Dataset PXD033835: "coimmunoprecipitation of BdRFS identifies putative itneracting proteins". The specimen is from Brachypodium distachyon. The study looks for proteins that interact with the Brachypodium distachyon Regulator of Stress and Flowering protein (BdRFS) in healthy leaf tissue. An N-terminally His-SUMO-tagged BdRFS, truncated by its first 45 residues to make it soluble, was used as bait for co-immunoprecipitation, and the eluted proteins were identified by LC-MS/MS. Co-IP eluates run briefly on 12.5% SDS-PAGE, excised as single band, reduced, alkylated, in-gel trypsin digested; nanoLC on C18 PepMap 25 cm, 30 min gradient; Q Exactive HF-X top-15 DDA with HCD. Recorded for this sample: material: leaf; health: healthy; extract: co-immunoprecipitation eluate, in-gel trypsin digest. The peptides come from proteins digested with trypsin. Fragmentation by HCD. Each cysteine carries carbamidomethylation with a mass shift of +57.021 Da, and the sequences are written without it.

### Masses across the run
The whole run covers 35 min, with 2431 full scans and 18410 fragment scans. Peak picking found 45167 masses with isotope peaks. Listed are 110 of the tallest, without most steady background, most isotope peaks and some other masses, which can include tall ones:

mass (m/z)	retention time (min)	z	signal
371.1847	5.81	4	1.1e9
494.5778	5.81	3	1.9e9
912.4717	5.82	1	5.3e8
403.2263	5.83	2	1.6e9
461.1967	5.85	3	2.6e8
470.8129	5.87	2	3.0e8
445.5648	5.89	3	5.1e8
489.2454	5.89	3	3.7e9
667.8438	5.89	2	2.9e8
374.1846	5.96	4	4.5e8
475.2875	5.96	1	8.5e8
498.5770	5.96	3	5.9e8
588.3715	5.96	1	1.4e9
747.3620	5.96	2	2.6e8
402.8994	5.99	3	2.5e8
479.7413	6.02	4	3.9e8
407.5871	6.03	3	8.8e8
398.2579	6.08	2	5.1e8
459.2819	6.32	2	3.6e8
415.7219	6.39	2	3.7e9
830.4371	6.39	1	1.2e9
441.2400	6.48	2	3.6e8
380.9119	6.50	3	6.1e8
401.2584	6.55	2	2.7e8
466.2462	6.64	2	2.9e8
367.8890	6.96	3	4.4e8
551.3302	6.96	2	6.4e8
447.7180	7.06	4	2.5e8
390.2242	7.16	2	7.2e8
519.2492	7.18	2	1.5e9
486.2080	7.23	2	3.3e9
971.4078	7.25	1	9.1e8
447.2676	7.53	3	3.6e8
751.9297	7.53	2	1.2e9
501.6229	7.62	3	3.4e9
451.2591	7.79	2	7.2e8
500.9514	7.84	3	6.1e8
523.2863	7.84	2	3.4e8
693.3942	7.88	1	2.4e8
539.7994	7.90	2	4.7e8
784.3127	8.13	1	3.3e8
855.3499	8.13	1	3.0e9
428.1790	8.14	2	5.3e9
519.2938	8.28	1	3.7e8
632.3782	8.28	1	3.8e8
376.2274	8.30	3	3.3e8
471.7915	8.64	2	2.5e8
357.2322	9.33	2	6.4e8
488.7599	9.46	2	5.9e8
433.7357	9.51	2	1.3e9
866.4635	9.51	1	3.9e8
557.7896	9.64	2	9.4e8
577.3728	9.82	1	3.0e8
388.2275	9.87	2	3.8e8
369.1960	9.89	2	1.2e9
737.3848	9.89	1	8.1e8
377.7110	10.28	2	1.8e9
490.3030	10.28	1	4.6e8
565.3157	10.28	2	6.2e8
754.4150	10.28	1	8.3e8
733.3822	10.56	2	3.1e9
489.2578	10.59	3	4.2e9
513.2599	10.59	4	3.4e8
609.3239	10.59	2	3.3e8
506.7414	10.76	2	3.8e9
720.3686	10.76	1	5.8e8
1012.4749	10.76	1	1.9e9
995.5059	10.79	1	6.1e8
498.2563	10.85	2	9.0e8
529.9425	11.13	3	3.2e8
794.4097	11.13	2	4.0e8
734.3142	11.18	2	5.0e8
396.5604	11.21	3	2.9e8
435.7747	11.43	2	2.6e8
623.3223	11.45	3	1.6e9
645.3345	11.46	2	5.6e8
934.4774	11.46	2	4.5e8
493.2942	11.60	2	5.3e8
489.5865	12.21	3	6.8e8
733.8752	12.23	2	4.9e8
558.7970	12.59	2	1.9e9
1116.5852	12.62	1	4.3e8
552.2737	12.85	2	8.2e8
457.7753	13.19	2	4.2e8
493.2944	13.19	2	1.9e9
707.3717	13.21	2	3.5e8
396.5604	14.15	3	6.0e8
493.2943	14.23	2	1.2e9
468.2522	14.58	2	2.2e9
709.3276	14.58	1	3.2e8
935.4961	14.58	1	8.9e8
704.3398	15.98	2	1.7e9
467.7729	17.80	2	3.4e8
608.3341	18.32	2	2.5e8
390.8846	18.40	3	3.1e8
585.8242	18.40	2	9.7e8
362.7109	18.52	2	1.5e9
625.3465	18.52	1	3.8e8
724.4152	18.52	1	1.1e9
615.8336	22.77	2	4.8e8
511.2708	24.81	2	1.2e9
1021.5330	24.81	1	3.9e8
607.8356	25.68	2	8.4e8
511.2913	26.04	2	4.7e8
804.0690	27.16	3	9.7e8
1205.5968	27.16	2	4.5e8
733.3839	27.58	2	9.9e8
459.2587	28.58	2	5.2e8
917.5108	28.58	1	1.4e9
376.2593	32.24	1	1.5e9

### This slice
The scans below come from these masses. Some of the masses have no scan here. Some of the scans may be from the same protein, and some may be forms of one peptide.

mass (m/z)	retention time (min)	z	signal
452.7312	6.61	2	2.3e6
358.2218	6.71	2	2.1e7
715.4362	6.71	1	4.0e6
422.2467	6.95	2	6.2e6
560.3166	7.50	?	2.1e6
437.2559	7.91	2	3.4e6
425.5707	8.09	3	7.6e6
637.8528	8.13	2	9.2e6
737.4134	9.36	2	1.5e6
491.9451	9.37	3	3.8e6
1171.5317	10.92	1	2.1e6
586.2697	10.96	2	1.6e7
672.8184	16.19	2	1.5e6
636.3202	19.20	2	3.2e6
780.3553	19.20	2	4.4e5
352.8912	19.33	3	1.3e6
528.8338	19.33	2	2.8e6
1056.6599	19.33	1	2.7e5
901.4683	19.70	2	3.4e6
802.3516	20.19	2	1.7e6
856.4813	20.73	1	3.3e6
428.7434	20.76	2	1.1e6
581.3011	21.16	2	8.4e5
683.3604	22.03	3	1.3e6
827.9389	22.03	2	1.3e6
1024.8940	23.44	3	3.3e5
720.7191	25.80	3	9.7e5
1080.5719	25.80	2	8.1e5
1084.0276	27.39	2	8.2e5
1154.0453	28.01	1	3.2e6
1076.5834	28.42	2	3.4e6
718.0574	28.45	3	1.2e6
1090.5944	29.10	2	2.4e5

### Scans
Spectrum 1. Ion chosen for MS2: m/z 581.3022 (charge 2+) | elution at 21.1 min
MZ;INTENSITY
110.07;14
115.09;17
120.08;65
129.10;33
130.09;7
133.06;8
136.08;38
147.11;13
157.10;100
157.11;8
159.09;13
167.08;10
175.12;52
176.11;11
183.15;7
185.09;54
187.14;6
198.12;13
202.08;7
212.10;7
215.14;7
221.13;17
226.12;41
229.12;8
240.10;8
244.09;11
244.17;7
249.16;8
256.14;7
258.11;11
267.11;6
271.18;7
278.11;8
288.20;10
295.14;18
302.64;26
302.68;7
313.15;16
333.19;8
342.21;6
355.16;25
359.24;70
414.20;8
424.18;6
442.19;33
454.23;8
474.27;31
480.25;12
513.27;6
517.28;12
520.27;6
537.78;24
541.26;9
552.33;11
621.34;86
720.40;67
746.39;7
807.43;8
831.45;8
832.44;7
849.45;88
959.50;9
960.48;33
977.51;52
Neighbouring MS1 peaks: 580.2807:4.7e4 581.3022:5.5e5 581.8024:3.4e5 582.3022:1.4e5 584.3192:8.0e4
Possible peptides:
- SPQEVFDALR	99%
Protein: phosphoenolpyruvate carboxylase (LOC100842943, I1HD61)
Annotated peaks: 175.12 (y1); 288.20 (y2); 359.24 (y3); 474.27 (y4); 621.34 (y5); 720.40 (y6); 849.45 (y7); 977.51 (y8); 537.78 (y9^2+); 185.09 (b2); 313.15 (b3); 442.19 (b4); 541.26 (b5); 271.18 (y2-17); 342.21 (y3-17); 959.50 (y8-18); 960.48 (y8-17); 480.25 (y8-18^2+); 167.08 (b2-18); 295.14 (b3-18); 424.18 (b4-18); 157.10 (a2); 414.20 (a4); 513.27 (a5); 198.12 (int. PQ-28); 226.12 (int. PQ); 229.12 (int. EV); 240.10 (int. QE-18); 258.11 (int. QE); 355.16 (int. PQE); 454.23 (int. PQEV); 120.08 (F immonium)

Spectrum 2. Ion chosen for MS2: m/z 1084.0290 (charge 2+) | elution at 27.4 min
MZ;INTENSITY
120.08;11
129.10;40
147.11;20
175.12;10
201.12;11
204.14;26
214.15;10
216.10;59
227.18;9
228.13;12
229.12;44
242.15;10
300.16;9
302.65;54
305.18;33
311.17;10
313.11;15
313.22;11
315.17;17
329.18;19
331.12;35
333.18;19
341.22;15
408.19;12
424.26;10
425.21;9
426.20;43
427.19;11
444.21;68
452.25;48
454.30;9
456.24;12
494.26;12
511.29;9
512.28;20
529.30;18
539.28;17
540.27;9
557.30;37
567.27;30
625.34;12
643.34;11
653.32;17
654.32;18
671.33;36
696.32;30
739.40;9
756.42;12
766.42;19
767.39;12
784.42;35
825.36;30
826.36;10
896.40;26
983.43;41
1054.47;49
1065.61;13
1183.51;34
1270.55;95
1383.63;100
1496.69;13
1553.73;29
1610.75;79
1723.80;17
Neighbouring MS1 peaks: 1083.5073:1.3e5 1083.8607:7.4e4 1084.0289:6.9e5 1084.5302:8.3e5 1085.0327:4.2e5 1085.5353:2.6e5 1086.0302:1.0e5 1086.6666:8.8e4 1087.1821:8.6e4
Possible peptides:
- LDSQLGGILSEASAEEDFTGK	99%
Protein: Cytosol aminopeptidase domain-containing protein (LOC112272028, I1IDF4)
Annotated peaks: 147.11 (y1); 204.14 (y2); 305.18 (y3); 452.25 (y4); 567.27 (y5); 696.32 (y6); 825.36 (y7); 896.40 (y8); 983.43 (y9); 1054.47 (y10); 1183.51 (y11); 1270.55 (y12); 1383.63 (y13); 1553.73 (y15); 1610.75 (y16); 229.12 (b2); 444.21 (b4); 557.30 (b5); 671.33 (b7); 784.42 (b8); 129.10 (y1-18); 426.20 (b4-18); 427.19 (b4-17); 539.28 (b5-18); 540.27 (b5-17); 653.32 (b7-18); 654.32 (b7-17); 766.42 (b8-18); 767.39 (b8-17); 201.12 (a2); 529.30 (a5); 643.34 (a7); 756.42 (a8); 214.15 (int. QL-28); 216.10 (int. SQ); 227.18 (int. IL); 228.13 (int. LGG); 242.15 (int. QL); 311.17 (int. SQL-18); 313.11 (int. DSQ-18); 329.18 (int. SQL); 331.12 (int. DSQ); 341.22 (int. LGGI); 120.08 (F immonium)

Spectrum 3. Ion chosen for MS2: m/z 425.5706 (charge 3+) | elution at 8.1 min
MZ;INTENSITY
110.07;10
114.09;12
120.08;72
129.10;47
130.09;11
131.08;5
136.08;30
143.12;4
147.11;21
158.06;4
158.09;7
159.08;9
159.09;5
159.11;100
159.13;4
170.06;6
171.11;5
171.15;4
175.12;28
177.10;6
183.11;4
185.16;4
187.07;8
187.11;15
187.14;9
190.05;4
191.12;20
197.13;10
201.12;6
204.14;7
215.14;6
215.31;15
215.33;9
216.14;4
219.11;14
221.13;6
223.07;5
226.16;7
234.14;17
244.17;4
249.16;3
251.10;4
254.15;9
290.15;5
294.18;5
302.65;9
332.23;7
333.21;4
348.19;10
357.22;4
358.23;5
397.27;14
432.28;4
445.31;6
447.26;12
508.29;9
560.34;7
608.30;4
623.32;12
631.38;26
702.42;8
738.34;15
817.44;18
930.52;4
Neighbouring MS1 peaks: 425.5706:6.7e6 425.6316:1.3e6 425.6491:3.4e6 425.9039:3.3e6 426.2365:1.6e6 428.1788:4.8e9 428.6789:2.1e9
Possible peptides:
- SVGTLGEADLKGK	99%
Protein: Phosphoglycerate kinase (LOC100822858, I1HXP1)
Annotated peaks: 147.11 (y1); 204.14 (y2); 332.23 (y3); 445.31 (y4); 560.34 (y5); 631.38 (y6); 817.44 (y8); 187.11 (b2); 129.10 (y1-18); 130.09 (y1-17); 159.11 (a2); 216.14 (a3)

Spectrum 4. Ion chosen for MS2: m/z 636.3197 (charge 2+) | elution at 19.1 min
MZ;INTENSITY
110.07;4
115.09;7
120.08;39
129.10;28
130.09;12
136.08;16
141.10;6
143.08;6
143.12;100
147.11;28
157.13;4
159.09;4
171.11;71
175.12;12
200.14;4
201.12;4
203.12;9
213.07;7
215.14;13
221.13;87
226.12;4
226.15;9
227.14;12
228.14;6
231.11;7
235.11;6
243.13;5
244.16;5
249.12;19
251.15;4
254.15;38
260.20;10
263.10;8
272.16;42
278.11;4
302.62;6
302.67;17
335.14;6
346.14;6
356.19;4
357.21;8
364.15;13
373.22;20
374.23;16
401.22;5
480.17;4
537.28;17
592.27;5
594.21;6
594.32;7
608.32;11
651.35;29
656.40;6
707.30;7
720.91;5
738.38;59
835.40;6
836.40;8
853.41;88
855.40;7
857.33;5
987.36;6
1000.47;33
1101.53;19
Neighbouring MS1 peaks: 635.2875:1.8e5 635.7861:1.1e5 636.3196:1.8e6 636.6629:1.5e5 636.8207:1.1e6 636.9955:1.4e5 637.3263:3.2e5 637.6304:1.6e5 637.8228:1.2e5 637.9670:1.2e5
Possible peptides:
- GLTFDSGGYNIK	99%
Protein: Cytosol aminopeptidase domain-containing protein (LOC112272028, I1IDF4)
Annotated peaks: 147.11 (y1); 260.20 (y2); 594.32 (y5); 651.35 (y6); 738.38 (y7); 853.41 (y8); 1000.47 (y9); 1101.53 (y10); 171.11 (b2); 272.16 (b3); 129.10 (y1-18); 130.09 (y1-17); 357.21 (y3-17); 835.40 (y8-18); 254.15 (b3-18); 401.22 (b4-18); 143.12 (a2); 244.16 (a3); 200.14 (int. NI-28); 215.14 (int. LT); 221.13 (int. TF-28); 228.14 (int. NI); 231.11 (int. TF-18); 235.11 (int. FD-28); 249.12 (int. TF); 263.10 (int. FD); 278.11 (int. YN); 335.14 (int. GYN); 346.14 (int. TFD-18); 364.15 (int. TFD); 120.08 (F immonium); 136.08 (Y immonium)

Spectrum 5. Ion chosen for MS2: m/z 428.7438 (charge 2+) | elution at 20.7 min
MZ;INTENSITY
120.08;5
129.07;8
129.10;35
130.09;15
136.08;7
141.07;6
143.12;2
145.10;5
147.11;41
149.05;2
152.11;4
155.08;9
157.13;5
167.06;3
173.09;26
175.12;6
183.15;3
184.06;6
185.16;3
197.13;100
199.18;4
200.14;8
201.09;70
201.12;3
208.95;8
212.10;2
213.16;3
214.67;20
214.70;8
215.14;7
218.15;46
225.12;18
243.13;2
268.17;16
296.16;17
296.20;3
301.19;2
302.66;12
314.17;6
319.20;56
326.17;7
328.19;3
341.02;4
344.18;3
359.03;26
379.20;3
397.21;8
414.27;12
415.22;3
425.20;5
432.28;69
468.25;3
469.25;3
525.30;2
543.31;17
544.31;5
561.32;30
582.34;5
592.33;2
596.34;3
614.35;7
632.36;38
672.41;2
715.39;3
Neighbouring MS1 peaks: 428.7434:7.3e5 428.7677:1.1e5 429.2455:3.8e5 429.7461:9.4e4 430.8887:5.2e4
Possible peptides:
- (-17.03)-QLAELTAK	99%
Protein: Phosphoglycerate kinase (LOC100822858, I1HXP1)
Annotated peaks: 147.11 (y1); 218.15 (y2); 319.20 (y3); 432.28 (y4); 561.32 (y5); 632.36 (y6); 225.12 (b2); 296.16 (b3); 425.20 (b4); 129.10 (y1-18); 130.09 (y1-17); 200.14 (y2-18); 201.12 (y2-17); 301.19 (y3-18); 414.27 (y4-18); 543.31 (y5-18); 614.35 (y6-18); 197.13 (a2); 268.17 (a3); 397.21 (a4); 145.10 (int. TA-28); 155.08 (int. TA-18); 173.09 (int. TA); 201.09 (int. AE); 215.14 (int. LT); 243.13 (int. EL); 314.17 (int. LAE); 326.17 (int. ELT-18); 344.18 (int. ELT); 415.22 (int. AELT)

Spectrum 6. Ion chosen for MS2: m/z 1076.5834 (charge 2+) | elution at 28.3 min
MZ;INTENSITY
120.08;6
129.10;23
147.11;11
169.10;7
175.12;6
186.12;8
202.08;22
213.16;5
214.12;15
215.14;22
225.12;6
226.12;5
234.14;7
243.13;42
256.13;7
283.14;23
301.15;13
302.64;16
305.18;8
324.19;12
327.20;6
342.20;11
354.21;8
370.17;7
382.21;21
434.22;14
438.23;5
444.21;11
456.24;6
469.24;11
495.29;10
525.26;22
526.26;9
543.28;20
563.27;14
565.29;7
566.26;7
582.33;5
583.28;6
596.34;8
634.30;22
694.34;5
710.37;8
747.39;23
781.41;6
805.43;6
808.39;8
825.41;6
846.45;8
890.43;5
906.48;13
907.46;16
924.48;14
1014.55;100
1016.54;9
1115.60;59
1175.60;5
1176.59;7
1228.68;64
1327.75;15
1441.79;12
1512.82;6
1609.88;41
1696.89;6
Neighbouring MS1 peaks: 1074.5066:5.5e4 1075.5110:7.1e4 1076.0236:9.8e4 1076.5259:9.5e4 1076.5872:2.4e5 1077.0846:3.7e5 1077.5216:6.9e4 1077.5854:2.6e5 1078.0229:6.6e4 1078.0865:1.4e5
Possible peptides:
- ELVNSPANVLTPAVLAEEASK	99%
Protein: Cytosol aminopeptidase domain-containing protein (LOC112272028, I1IDF4)
Annotated peaks: 147.11 (y1); 234.14 (y2); 305.18 (y3); 434.22 (y4); 563.27 (y5); 634.30 (y6); 747.39 (y7); 846.45 (y8); 1014.55 (y10); 1115.60 (y11); 1228.68 (y12); 1327.75 (y13); 1441.79 (y14); 1512.82 (y15); 1609.88 (y16); 805.43 (y16^2+); 1696.89 (y17); 243.13 (b2); 342.20 (b3); 456.24 (b4); 543.28 (b5); 825.41 (b8); 924.48 (b9); 129.10 (y1-18); 225.12 (b2-18); 324.19 (b3-18); 438.23 (b4-18); 525.26 (b5-18); 694.34 (b7-17); 808.39 (b8-17); 906.48 (b9-18); 907.46 (b9-17); 215.14 (a2); 169.10 (int. PA); 186.12 (int. VN-28); 202.08 (int. NS); 213.16 (int. LV); 214.12 (int. VN); 256.13 (int. SPA); 283.14 (int. PAN); 301.15 (int. VNS); 327.20 (int. LVN); 370.17 (int. NSPA); 382.21 (int. PANV); 495.29 (int. PANVL); 596.34 (int. PANVLT)

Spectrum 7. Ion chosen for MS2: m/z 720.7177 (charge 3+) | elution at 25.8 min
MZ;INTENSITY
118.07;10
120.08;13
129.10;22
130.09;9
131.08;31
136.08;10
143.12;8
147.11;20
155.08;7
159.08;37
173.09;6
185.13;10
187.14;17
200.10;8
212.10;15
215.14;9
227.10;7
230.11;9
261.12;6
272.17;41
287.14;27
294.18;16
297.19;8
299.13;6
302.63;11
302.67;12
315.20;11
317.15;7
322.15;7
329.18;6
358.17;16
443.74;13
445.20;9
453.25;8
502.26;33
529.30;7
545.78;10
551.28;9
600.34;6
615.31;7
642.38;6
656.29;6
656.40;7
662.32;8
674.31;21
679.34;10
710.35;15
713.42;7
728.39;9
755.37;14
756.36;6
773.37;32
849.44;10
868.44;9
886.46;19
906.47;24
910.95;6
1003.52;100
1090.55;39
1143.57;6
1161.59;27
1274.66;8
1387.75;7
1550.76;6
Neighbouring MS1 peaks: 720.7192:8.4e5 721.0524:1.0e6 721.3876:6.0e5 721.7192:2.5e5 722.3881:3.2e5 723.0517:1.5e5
Possible peptides:
- SAQASSAAVLLASPGGIQQEFK	99%
Protein: Cytosol aminopeptidase domain-containing protein (LOC112272028, I1IDF4)
Annotated peaks: 147.11 (y1); 294.18 (y2); 551.28 (y4); 679.34 (y5); 849.44 (y7); 906.47 (y8); 1003.52 (y9); 502.26 (y9^2+); 1090.55 (y10); 545.78 (y10^2+); 1161.59 (y11); 1274.66 (y12); 1387.75 (y13); 159.08 (b2); 287.14 (b3); 358.17 (b4); 445.20 (b5); 674.31 (b8); 773.37 (b9); 886.46 (b10); 129.10 (y1-18); 130.09 (y1-17); 662.32 (y5-17); 1143.57 (y11-18); 656.29 (b8-18); 755.37 (b9-18); 756.36 (b9-17); 868.44 (b10-18); 131.08 (a2); 155.08 (int. PG); 185.13 (int. LA); 200.10 (int. AQ); 212.10 (int. PGG); 230.11 (int. SAA); 299.13 (int. SPGG); 317.15 (int. ASSA); 329.18 (int. SAAV); 453.25 (int. PGGIQ); 120.08 (F immonium)

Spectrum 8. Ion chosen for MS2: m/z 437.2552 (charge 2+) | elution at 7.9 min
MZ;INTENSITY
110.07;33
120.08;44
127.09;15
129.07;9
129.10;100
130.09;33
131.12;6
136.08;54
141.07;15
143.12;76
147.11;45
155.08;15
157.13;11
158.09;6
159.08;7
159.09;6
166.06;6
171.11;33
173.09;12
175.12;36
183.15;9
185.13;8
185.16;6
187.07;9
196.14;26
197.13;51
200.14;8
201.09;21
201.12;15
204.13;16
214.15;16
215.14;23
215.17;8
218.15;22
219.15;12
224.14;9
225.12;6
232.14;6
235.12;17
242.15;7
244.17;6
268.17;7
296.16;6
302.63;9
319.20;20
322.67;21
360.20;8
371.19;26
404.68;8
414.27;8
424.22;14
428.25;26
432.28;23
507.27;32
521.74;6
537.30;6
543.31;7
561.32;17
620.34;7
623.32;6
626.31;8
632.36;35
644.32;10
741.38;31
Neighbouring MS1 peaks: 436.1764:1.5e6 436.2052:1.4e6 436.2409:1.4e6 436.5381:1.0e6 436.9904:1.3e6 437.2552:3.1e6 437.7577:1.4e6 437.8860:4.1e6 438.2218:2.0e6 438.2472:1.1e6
Against scan 5, this peptide measures about 17.02 Da heavier. Recurring here: scan 5's y1, y2, y3, y4, y5 and y6. Shifted by that mass: scan 5's b2 to 242.15.
Possible peptides:
- QLAELTAK	99%
Protein: Phosphoglycerate kinase (LOC100822858, I1HXP1)
Annotated peaks: 147.11 (y1); 218.15 (y2); 319.20 (y3); 432.28 (y4); 561.32 (y5); 632.36 (y6); 242.15 (b2); 129.10 (y1-18); 130.09 (y1-17); 200.14 (y2-18); 201.12 (y2-17); 414.27 (y4-18); 543.31 (y5-18); 224.14 (b2-18); 225.12 (b2-17); 296.16 (b3-17); 424.22 (b4-18); 537.30 (b5-18); 214.15 (a2); 428.25 (p-18^2+)

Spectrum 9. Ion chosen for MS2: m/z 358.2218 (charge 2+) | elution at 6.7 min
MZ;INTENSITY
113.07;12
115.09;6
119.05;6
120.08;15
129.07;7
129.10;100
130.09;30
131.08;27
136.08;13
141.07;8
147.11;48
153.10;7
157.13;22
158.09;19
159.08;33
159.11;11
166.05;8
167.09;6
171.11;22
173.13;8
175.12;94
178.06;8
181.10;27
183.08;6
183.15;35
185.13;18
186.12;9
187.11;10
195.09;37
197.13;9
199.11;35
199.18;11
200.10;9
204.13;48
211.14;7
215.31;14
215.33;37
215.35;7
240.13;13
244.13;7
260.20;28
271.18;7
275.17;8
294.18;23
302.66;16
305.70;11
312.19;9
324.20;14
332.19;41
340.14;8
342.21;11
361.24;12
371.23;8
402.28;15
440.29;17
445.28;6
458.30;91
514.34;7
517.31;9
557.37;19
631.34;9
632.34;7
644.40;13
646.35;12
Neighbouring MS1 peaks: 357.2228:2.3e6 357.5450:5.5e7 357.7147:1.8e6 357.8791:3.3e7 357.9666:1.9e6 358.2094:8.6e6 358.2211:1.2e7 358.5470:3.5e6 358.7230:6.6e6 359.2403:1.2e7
Possible peptides:
- ASVPTIK	98%
Protein: Phosphoglycerate kinase (LOC100822858, I1HXP1)
Annotated peaks: 147.11 (y1); 260.20 (y2); 361.24 (y3); 458.30 (y4); 557.37 (y5); 644.40 (y6); 159.08 (b2); 129.10 (y1-18); 130.09 (y1-17); 440.29 (y4-18); 141.07 (b2-18); 240.13 (b3-18); 131.08 (a2); 294.18 (int. PTI-18); 312.19 (int. PTI)

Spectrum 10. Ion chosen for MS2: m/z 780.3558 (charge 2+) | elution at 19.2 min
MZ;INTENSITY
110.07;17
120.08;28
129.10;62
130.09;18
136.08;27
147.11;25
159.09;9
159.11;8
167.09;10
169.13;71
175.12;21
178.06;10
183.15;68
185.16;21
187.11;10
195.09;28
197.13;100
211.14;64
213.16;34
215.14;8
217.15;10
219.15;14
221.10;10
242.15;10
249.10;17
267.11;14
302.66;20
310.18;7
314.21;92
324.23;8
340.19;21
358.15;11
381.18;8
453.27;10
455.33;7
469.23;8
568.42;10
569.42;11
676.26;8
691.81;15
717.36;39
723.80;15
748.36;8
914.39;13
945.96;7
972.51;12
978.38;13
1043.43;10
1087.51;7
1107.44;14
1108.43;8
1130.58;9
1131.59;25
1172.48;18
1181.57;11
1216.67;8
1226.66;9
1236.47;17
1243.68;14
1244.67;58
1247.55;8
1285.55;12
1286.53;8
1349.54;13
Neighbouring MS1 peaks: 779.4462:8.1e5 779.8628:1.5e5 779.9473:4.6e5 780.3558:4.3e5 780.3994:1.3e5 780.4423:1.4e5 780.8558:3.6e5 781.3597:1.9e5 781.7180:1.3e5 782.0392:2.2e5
Possible peptides:
- LPLEESYW(+31.99)ESM(+15.99)K	85%
Protein: Cytosol aminopeptidase domain-containing protein (LOC112272028, I1IDF4)
Annotated peaks: 147.11 (y1); 381.18 (y3); 978.38 (y7); 1107.44 (y8); 1236.47 (y9); 1349.54 (y10); 723.80 (y11^2+); 211.14 (b2); 324.23 (b3); 453.27 (b4); 129.10 (y1-18); 130.09 (y1-17); 914.39 (y7-64); 1043.43 (y8-64); 1172.48 (y9-64); 1285.55 (y10-64); 691.81 (y11-64^2+); 183.15 (a2); 340.19 (int. PLE); 469.23 (int. PLEE); 136.08 (Y immonium); 159.09 (W immonium)

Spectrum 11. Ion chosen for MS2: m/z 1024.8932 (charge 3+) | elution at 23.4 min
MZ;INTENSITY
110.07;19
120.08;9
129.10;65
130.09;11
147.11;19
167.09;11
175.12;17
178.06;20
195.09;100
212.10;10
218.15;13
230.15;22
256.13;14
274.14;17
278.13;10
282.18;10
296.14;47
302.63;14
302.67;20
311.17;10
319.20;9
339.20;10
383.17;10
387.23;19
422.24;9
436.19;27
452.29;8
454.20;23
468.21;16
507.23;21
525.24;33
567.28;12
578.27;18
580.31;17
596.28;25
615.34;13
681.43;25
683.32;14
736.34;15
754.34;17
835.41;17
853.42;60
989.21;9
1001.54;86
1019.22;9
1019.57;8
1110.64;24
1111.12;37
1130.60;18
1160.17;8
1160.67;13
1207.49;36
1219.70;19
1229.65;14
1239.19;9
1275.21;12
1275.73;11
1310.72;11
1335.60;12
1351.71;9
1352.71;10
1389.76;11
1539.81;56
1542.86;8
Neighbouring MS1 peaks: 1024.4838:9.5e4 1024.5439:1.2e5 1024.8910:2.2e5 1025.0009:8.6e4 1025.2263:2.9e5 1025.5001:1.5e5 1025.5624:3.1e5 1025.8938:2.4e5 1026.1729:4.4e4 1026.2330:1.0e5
Possible peptides:
- GHTSAAASAVPALGLTKPNVVEPPQVNFTAK	99%
Protein: Cytosol aminopeptidase domain-containing protein (LOC112272028, I1IDF4)
Annotated peaks: 147.11 (y1); 218.15 (y2); 319.20 (y3); 580.31 (y5); 1001.54 (y9); 1130.60 (y10); 1229.65 (y11); 615.34 (y11^2+); 1539.81 (y14); 1110.64 (y21^2+); 1160.17 (y22^2+); 1239.19 (y24^2+); 195.09 (b2); 296.14 (b3); 383.17 (b4); 454.20 (b5); 525.24 (b6); 596.28 (b7); 683.32 (b8); 754.34 (b9); 853.42 (b10); 129.10 (y1-18); 130.09 (y1-17); 1310.72 (y12-18); 278.13 (b3-18); 436.19 (b5-18); 507.23 (b6-18); 578.27 (b7-18); 736.34 (b9-18); 835.41 (b10-18); 167.09 (a2); 1019.22 (p-17^3+); 212.10 (int. PN); 230.15 (int. TK); 282.18 (int. PAL); 311.17 (int. PNV); 339.20 (int. AVPA); 422.24 (int. PPQV); 452.29 (int. PALGL); 110.07 (H immonium); 120.08 (F immonium); 1160.67 (y22^2+ M+1)

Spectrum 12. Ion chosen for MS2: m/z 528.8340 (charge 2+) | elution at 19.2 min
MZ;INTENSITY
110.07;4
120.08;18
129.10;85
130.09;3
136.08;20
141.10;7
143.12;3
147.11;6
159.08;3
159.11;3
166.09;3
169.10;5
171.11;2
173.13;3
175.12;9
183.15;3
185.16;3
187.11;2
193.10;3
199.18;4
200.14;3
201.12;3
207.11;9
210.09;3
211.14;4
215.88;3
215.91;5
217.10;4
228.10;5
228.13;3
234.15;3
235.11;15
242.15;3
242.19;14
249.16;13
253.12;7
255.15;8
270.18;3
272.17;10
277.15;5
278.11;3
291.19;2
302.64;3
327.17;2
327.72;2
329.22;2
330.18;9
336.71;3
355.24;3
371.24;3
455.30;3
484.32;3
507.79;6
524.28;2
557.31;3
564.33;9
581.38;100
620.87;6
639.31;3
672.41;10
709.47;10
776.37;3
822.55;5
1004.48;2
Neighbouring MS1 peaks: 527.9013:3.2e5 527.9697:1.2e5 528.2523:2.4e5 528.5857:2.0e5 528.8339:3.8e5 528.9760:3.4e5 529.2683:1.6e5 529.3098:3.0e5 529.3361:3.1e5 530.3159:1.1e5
Possible peptides:
- FSLKPLVPR	99%
Protein: Phosphoglycerate kinase (LOC100822858, I1HXP1)
Annotated peaks: 175.12 (y1); 272.17 (y2); 371.24 (y3); 484.32 (y4); 581.38 (y5); 291.19 (y5^2+); 709.47 (y6); 355.24 (y6^2+); 822.55 (y7); 455.30 (y8^2+); 235.11 (b2); 255.15 (y2-17); 217.10 (b2-18); 330.18 (b3-18); 207.11 (a2); 173.13 (int. SL-28); 183.15 (int. PL-28); 201.12 (int. SL); 211.14 (int. PL); 242.19 (int. LK); 329.22 (int. SLK); 120.08 (F immonium)

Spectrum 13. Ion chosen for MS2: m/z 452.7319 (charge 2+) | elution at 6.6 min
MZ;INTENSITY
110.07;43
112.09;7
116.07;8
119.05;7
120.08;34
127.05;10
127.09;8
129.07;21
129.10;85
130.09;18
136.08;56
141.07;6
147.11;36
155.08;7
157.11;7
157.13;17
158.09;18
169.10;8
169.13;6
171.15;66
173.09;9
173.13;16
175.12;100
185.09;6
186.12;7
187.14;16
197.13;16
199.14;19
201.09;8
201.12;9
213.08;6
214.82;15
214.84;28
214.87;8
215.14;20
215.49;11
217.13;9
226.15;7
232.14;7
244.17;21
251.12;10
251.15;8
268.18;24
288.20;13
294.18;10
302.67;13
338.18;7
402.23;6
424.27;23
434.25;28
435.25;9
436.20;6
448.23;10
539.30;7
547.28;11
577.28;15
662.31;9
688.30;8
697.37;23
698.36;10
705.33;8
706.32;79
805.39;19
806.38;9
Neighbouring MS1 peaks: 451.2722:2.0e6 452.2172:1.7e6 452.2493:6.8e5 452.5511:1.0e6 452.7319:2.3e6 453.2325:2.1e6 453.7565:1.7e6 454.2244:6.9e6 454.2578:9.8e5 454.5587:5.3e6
Possible peptides:
- VVEECLR	99%
Protein: phosphoenolpyruvate carboxylase (LOC100842943, I1HD61)
Annotated peaks: 175.12 (y1); 288.20 (y2); 577.28 (y4); 706.32 (y5); 805.39 (y6); 199.14 (b2); 157.11 (y1-18); 158.09 (y1-17); 171.15 (a2); 112.09 (R-17 immonium)

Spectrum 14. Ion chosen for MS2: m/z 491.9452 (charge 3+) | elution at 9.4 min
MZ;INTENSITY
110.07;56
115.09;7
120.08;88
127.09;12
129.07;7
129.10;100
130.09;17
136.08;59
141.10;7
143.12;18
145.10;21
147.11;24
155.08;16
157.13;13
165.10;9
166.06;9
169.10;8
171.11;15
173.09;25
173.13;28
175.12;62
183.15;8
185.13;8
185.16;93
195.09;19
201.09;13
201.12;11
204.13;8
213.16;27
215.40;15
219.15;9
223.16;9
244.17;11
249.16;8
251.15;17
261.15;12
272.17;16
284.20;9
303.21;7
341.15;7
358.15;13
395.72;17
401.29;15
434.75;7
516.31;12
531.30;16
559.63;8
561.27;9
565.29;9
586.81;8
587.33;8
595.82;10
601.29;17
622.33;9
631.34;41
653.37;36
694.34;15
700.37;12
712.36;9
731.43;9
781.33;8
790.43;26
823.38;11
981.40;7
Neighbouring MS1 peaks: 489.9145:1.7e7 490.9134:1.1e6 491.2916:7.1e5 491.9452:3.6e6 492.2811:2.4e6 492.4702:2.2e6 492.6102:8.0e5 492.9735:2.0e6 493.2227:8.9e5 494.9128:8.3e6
Possible peptides:
- LVAEGTLHHDIIR	99%
Protein: 4-alpha-glucanotransferase (LOC100845971, I1GRF8)
Annotated peaks: 175.12 (y1); 401.29 (y3); 516.31 (y4); 653.37 (y5); 790.43 (y6); 395.72 (y6^2+); 531.30 (y9^2+); 595.82 (y10^2+); 631.34 (y11^2+); 213.16 (b2); 284.20 (b3); 586.81 (y10-18^2+); 622.33 (y11-18^2+); 185.16 (a2); 110.07 (H immonium)

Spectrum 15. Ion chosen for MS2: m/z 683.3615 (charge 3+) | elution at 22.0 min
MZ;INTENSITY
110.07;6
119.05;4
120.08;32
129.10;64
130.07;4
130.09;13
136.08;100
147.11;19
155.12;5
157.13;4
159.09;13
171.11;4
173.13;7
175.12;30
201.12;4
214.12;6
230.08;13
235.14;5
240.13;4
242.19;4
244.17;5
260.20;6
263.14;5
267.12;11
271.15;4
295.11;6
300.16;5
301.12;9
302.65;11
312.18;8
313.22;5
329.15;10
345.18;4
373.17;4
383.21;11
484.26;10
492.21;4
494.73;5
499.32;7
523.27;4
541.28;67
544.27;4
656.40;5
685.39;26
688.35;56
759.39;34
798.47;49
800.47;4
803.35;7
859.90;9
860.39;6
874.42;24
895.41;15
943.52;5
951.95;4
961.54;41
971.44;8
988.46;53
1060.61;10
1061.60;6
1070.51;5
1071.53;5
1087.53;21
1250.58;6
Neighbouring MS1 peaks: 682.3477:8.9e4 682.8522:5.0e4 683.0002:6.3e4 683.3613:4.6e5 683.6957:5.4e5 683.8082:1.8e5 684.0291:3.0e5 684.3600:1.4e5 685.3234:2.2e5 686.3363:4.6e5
Possible peptides:
- KLASVADLYVNDAFGTAHR	99%
Protein: Phosphoglycerate kinase (LOC100822858, I1HXP1)
Annotated peaks: 175.12 (y1); 312.18 (y2); 383.21 (y3); 484.26 (y4); 541.28 (y5); 271.15 (y5^2+); 688.35 (y6); 759.39 (y7); 874.42 (y8); 988.46 (y9); 494.73 (y9^2+); 1087.53 (y10); 544.27 (y10^2+); 1250.58 (y11); 242.19 (b2); 313.22 (b3); 499.32 (b5); 685.39 (b7); 798.47 (b8); 961.54 (b9); 1060.61 (b10); 523.27 (y5-18); 971.44 (y9-17); 1070.51 (y10-17); 859.90 (y16-17^2+); 171.11 (int. VA); 214.12 (int. VN); 230.08 (int. ND); 235.14 (int. YV-28); 263.14 (int. YV); 300.16 (int. ADL); 301.12 (int. NDA); 329.15 (int. VND); 373.17 (int. SVAD); 492.21 (int. YVND); 110.07 (H immonium); 120.08 (F immonium); 136.08 (Y immonium)

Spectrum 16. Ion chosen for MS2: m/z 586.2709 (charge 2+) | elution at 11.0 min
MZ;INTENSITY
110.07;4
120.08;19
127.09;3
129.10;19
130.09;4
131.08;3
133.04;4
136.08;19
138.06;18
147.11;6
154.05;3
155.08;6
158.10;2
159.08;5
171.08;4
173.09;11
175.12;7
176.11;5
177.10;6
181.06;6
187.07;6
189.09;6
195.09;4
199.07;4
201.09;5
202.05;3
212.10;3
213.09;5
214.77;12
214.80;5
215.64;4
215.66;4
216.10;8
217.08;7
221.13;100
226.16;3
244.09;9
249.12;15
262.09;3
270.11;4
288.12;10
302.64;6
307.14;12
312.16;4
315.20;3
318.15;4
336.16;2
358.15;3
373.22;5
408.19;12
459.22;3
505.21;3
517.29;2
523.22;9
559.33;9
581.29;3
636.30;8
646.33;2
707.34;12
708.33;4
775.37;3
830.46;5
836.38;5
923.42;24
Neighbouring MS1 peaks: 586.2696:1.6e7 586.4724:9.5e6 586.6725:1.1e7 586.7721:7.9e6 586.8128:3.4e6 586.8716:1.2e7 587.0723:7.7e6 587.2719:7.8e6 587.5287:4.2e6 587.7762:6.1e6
Possible peptides:
- TFSEALDTCK	99%
Protein: Phosphoglycerate kinase (LOC100822858, I1HXP1)
Annotated peaks: 147.11 (y1); 307.14 (y2); 408.19 (y3); 523.22 (y4); 636.30 (y5); 707.34 (y6); 836.38 (y7); 923.42 (y8); 249.12 (b2); 336.16 (b3); 129.10 (y1-18); 130.09 (y1-17); 505.21 (y4-18); 318.15 (b3-18); 221.13 (a2); 173.09 (int. EA-28); 189.09 (int. SE-28); 199.07 (int. SE-18); 201.09 (int. EA); 217.08 (int. SE); 262.09 (int. TC); 270.11 (int. SEA-18); 288.12 (int. SEA); 120.08 (F immonium); 133.04 (C(cam) immonium)

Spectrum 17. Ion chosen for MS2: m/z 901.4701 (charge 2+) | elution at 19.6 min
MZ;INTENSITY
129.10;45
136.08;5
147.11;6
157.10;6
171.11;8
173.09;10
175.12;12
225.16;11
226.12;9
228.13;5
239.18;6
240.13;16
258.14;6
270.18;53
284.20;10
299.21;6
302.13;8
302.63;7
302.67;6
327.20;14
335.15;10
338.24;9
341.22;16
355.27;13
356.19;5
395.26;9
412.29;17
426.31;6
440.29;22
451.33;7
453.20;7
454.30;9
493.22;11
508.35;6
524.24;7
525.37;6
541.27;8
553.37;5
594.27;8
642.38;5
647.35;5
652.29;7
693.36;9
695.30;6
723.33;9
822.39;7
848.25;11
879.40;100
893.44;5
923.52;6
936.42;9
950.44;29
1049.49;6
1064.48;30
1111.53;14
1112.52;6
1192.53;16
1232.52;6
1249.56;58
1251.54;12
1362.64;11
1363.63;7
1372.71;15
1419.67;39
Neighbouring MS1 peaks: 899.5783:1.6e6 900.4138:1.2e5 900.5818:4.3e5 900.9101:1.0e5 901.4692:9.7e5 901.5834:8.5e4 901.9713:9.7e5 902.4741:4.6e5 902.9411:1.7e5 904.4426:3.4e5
Possible peptides:
- VGLIGLGQNAPSTTSACR	99%
Protein: Cytosol aminopeptidase domain-containing protein (LOC112272028, I1IDF4)
Annotated peaks: 175.12 (y1); 335.15 (y2); 493.22 (y4); 594.27 (y5); 879.40 (y8); 950.44 (y9); 1064.48 (y10); 1192.53 (y11); 1249.56 (y12); 1362.64 (y13); 1419.67 (y14); 157.10 (b2); 270.18 (b3); 440.29 (b5); 553.37 (b6); 1232.52 (y12-17); 129.10 (a2); 412.29 (a5); 525.37 (a6); 171.11 (int. GL); 228.13 (int. GLG); 284.20 (int. GLI); 341.22 (int. GLIG); 356.19 (int. GLGQ)

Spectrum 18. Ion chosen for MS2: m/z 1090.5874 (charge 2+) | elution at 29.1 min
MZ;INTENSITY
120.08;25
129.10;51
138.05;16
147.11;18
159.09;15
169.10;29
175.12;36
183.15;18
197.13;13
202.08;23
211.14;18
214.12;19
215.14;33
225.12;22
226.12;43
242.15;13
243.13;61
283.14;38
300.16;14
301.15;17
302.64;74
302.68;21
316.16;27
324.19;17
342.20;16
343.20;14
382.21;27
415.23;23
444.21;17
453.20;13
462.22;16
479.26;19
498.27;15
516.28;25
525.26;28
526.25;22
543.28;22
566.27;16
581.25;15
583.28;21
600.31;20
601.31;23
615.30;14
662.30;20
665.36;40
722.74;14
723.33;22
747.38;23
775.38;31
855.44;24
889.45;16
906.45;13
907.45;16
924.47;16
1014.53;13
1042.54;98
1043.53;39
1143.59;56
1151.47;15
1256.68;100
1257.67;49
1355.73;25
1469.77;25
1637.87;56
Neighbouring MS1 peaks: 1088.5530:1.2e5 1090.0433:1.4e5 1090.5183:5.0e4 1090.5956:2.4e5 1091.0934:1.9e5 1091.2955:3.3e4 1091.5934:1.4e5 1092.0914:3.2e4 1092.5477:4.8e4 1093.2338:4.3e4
Compared with scan 6, the neutral mass is about 28.01 Da heavier. Recurring here: that scan's b2, b3, b5, b9 and y1. Shifted by that mass: scan 6's y4 to 462.22, y6 to 662.30, y7 to 775.38, y10 to 1042.54, y11 to 1143.59.
Possible peptides:
- ELVNSPANVLTPAVLAEEAS(+27.99)K	85%
Protein: Cytosol aminopeptidase domain-containing protein (LOC112272028, I1IDF4)
Annotated peaks: 147.11 (y1); 462.22 (y4); 662.30 (y6); 775.38 (y7); 1042.54 (y10); 1143.59 (y11); 1256.68 (y12); 1355.73 (y13); 1469.77 (y14); 1637.87 (y16); 243.13 (b2); 342.20 (b3); 543.28 (b5); 924.47 (b9); 129.10 (y1-18); 444.21 (y4-18); 225.12 (b2-18); 324.19 (b3-18); 525.26 (b5-18); 526.25 (b5-17); 906.45 (b9-18); 907.45 (b9-17); 215.14 (a2); 169.10 (int. PA); 202.08 (int. NS); 214.12 (int. VN); 283.14 (int. PAN); 301.15 (int. VNS); 382.21 (int. PANV)

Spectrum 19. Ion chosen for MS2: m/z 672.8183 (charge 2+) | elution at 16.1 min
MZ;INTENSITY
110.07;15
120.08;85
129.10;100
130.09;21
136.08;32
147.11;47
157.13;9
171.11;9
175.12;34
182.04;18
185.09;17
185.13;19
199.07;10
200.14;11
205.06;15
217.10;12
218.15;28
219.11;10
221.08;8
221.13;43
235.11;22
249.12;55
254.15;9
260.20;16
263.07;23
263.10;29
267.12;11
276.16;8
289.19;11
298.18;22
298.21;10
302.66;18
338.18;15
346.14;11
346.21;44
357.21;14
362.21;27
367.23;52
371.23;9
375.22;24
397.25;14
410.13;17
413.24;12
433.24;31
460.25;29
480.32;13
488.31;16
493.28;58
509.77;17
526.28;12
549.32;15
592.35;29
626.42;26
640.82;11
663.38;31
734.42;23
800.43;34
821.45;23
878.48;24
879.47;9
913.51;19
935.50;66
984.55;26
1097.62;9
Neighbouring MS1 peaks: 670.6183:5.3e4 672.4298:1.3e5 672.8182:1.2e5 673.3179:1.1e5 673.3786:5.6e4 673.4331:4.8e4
Possible peptides:
- FDM(+15.99)GGSAAVFGAAK	99%
Protein: Cytosol aminopeptidase domain-containing protein (LOC112272028, I1IDF4)
Annotated peaks: 147.11 (y1); 218.15 (y2); 289.19 (y3); 346.21 (y4); 493.28 (y5); 592.35 (y6); 663.38 (y7); 734.42 (y8); 821.45 (y9); 878.48 (y10); 935.50 (y11); 263.10 (b2); 410.13 (b3); 129.10 (y1-18); 130.09 (y1-17); 200.14 (y2-18); 346.14 (b3-64); 235.11 (a2); 640.82 (p-64^2+); 120.08 (F immonium)

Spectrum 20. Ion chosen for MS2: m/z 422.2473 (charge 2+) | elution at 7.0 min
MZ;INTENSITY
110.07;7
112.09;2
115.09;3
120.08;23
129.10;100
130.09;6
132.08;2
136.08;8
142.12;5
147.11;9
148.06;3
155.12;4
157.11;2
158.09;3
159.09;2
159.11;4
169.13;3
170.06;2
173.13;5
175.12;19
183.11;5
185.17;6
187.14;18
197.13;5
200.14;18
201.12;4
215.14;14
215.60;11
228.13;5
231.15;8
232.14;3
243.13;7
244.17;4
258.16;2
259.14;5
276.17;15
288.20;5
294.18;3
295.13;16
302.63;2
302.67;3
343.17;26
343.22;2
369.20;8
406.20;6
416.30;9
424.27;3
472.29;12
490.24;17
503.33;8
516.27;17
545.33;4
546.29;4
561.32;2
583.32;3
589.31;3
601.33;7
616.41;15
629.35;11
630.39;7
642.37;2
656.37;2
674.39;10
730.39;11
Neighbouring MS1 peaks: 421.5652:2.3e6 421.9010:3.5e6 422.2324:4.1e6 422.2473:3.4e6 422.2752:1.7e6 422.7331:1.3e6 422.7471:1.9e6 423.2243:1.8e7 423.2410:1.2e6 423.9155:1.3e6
Possible peptides:
- LTIFHGR	99%
Protein: phosphoenolpyruvate carboxylase (LOC100842943, I1HD61)
Annotated peaks: 175.12 (y1); 232.14 (y2); 369.20 (y3); 516.27 (y4); 629.35 (y5); 215.14 (b2); 157.11 (y1-18); 158.09 (y1-17); 197.13 (b2-18); 187.14 (a2); 110.07 (H immonium); 112.09 (R-17 immonium); 120.08 (F immonium)

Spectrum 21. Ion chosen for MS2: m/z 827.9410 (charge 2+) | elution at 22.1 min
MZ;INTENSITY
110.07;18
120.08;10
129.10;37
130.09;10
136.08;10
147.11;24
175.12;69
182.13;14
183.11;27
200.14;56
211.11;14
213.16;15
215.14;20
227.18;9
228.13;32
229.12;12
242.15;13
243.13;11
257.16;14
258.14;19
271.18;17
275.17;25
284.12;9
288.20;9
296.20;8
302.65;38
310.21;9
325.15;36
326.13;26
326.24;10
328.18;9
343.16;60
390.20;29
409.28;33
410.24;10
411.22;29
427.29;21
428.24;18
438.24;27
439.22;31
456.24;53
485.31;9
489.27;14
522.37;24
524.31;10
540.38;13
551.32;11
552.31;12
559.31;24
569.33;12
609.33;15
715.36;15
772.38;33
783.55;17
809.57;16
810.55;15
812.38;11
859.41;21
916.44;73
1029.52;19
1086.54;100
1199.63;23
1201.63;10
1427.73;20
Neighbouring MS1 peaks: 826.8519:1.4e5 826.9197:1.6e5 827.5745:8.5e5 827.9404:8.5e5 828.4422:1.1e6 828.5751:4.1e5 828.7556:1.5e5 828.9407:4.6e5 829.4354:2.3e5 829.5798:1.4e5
Possible peptides:
- QVDLIGLGSGPEVDQK	99%
Protein: Cytosol aminopeptidase domain-containing protein (LOC112272028, I1IDF4)
Annotated peaks: 147.11 (y1); 275.17 (y2); 390.20 (y3); 489.27 (y4); 715.36 (y6); 772.38 (y7); 859.41 (y8); 916.44 (y9); 1029.52 (y10); 1086.54 (y11); 1199.63 (y12); 1427.73 (y14); 228.13 (b2); 343.16 (b3); 456.24 (b4); 569.33 (b5); 129.10 (y1-18); 130.09 (y1-17); 257.16 (y2-18); 258.14 (y2-17); 211.11 (b2-17); 325.15 (b3-18); 326.13 (b3-17); 438.24 (b4-18); 439.22 (b4-17); 551.32 (b5-18); 552.31 (b5-17); 609.33 (b6-17); 200.14 (a2); 227.18 (int. LI); 229.12 (int. DL); 284.12 (int. GPE); 328.18 (int. VDL)

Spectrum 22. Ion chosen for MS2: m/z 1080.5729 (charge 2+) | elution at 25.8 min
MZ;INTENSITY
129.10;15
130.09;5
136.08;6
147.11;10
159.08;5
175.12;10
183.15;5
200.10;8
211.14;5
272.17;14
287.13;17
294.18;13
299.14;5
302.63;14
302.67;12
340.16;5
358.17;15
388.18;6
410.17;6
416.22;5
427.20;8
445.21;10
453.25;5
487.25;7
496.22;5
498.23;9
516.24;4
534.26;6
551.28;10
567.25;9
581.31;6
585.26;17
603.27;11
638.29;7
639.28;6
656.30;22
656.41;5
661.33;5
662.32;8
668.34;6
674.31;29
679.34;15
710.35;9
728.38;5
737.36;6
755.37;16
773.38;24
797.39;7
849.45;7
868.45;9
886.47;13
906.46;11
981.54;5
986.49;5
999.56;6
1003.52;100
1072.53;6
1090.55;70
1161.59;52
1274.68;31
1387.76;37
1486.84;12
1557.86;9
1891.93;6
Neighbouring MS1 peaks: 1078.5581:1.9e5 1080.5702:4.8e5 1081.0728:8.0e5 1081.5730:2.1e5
Same neutral mass as scan 7, in a different charge state and at about the same time. Shared peaks include scan 7's y5, y7, y8, y9, y10, y11, y12 and y13.
Possible peptides:
- SAQASSAAVLLASPGGIQQEFK	98%
Protein: Cytosol aminopeptidase domain-containing protein (LOC112272028, I1IDF4)
Annotated peaks: 147.11 (y1); 294.18 (y2); 551.28 (y4); 679.34 (y5); 849.45 (y7); 906.46 (y8); 1003.52 (y9); 1090.55 (y10); 1161.59 (y11); 581.31 (y11^2+); 1274.68 (y12); 1387.76 (y13); 1486.84 (y14); 1557.86 (y15); 159.08 (b2); 287.13 (b3); 358.17 (b4); 445.21 (b5); 603.27 (b7); 674.31 (b8); 773.38 (b9); 886.47 (b10); 999.56 (b11); 129.10 (y1-18); 130.09 (y1-17); 534.26 (y4-17); 661.33 (y5-18); 662.32 (y5-17); 986.49 (y9-17); 1072.53 (y10-18); 340.16 (b4-18); 427.20 (b5-18); 585.26 (b7-18); 656.30 (b8-18); 755.37 (b9-18); 868.45 (b10-18); 981.54 (b11-18); 200.10 (int. AQ); 299.14 (int. SPGG); 453.25 (int. PGGIQ)

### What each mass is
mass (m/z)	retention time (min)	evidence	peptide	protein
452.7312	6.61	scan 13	VVEECLR	phosphoenolpyruvate carboxylase (I1HD61)
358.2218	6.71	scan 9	ASVPTIK	Phosphoglycerate kinase (I1HXP1)
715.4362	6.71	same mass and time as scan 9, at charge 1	ASVPTIK	Phosphoglycerate kinase (I1HXP1)
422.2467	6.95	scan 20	LTIFHGR	phosphoenolpyruvate carboxylase (I1HD61)
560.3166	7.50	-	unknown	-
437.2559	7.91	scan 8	QLAELTAK	Phosphoglycerate kinase (I1HXP1)
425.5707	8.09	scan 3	SVGTLGEADLKGK	Phosphoglycerate kinase (I1HXP1)
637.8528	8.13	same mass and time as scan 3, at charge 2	SVGTLGEADLKGK	Phosphoglycerate kinase (I1HXP1)
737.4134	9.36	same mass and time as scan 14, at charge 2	LVAEGTLHHDIIR	4-alpha-glucanotransferase (I1GRF8)
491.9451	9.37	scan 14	LVAEGTLHHDIIR	4-alpha-glucanotransferase (I1GRF8)
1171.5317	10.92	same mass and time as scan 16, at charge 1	TFSEALDTCK	Phosphoglycerate kinase (I1HXP1)
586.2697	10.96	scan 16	TFSEALDTCK	Phosphoglycerate kinase (I1HXP1)
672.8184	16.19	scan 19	FDM(+15.99)GGSAAVFGAAK	Cytosol aminopeptidase domain-containing protein (I1IDF4)
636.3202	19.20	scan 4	GLTFDSGGYNIK	Cytosol aminopeptidase domain-containing protein (I1IDF4)
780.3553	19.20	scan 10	LPLEESYW(+31.99)ESM(+15.99)K	Cytosol aminopeptidase domain-containing protein (I1IDF4)
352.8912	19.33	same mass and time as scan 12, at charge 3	FSLKPLVPR	Phosphoglycerate kinase (I1HXP1)
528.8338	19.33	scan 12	FSLKPLVPR	Phosphoglycerate kinase (I1HXP1)
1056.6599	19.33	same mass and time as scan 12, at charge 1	FSLKPLVPR	Phosphoglycerate kinase (I1HXP1)
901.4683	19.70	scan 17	VGLIGLGQNAPSTTSACR	Cytosol aminopeptidase domain-containing protein (I1IDF4)
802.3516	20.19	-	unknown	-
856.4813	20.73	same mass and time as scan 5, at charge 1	(-17.03)-QLAELTAK	Phosphoglycerate kinase (I1HXP1)
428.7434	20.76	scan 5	(-17.03)-QLAELTAK	Phosphoglycerate kinase (I1HXP1)
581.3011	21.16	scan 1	SPQEVFDALR	phosphoenolpyruvate carboxylase (I1HD61)
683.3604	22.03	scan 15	KLASVADLYVNDAFGTAHR	Phosphoglycerate kinase (I1HXP1)
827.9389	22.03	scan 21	QVDLIGLGSGPEVDQK	Cytosol aminopeptidase domain-containing protein (I1IDF4)
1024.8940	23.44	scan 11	GHTSAAASAVPALGLTKPNVVEPPQVNFTAK	Cytosol aminopeptidase domain-containing protein (I1IDF4)
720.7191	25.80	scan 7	SAQASSAAVLLASPGGIQQEFK	Cytosol aminopeptidase domain-containing protein (I1IDF4)
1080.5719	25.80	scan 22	SAQASSAAVLLASPGGIQQEFK	Cytosol aminopeptidase domain-containing protein (I1IDF4)
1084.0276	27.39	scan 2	LDSQLGGILSEASAEEDFTGK	Cytosol aminopeptidase domain-containing protein (I1IDF4)
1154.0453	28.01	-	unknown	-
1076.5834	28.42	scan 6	ELVNSPANVLTPAVLAEEASK	Cytosol aminopeptidase domain-containing protein (I1IDF4)
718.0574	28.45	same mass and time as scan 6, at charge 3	ELVNSPANVLTPAVLAEEASK	Cytosol aminopeptidase domain-containing protein (I1IDF4)
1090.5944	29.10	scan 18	ELVNSPANVLTPAVLAEEAS(+27.99)K	Cytosol aminopeptidase domain-containing protein (I1IDF4)

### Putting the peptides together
- Scans 1, 13 and 20: 3 peptides of phosphoenolpyruvate carboxylase (LOC100842943, I1HD61). These scans cover residues 94-100, 193-202 and 672-678 of its 1006 residues.
- Scans 2, 4, 6, 7, 10, 11, 17, 18, 19, 21 and 22: 9 peptides of Cytosol aminopeptidase domain-containing protein (LOC112272028, I1IDF4). These scans cover residues 65-95, 132-152, 169-186, 198-219, 251-266, 282-302, 364-375, 387-400 and 516-527 of its 594 residues.
- Scans 3, 5, 8, 9, 12, 15 and 16: 6 peptides of Phosphoglycerate kinase (LOC100822858, I1HXP1). These scans cover residues 6-18, 44-50, 75-83, 137-155, 307-316 and 342-349 of its 401 residues.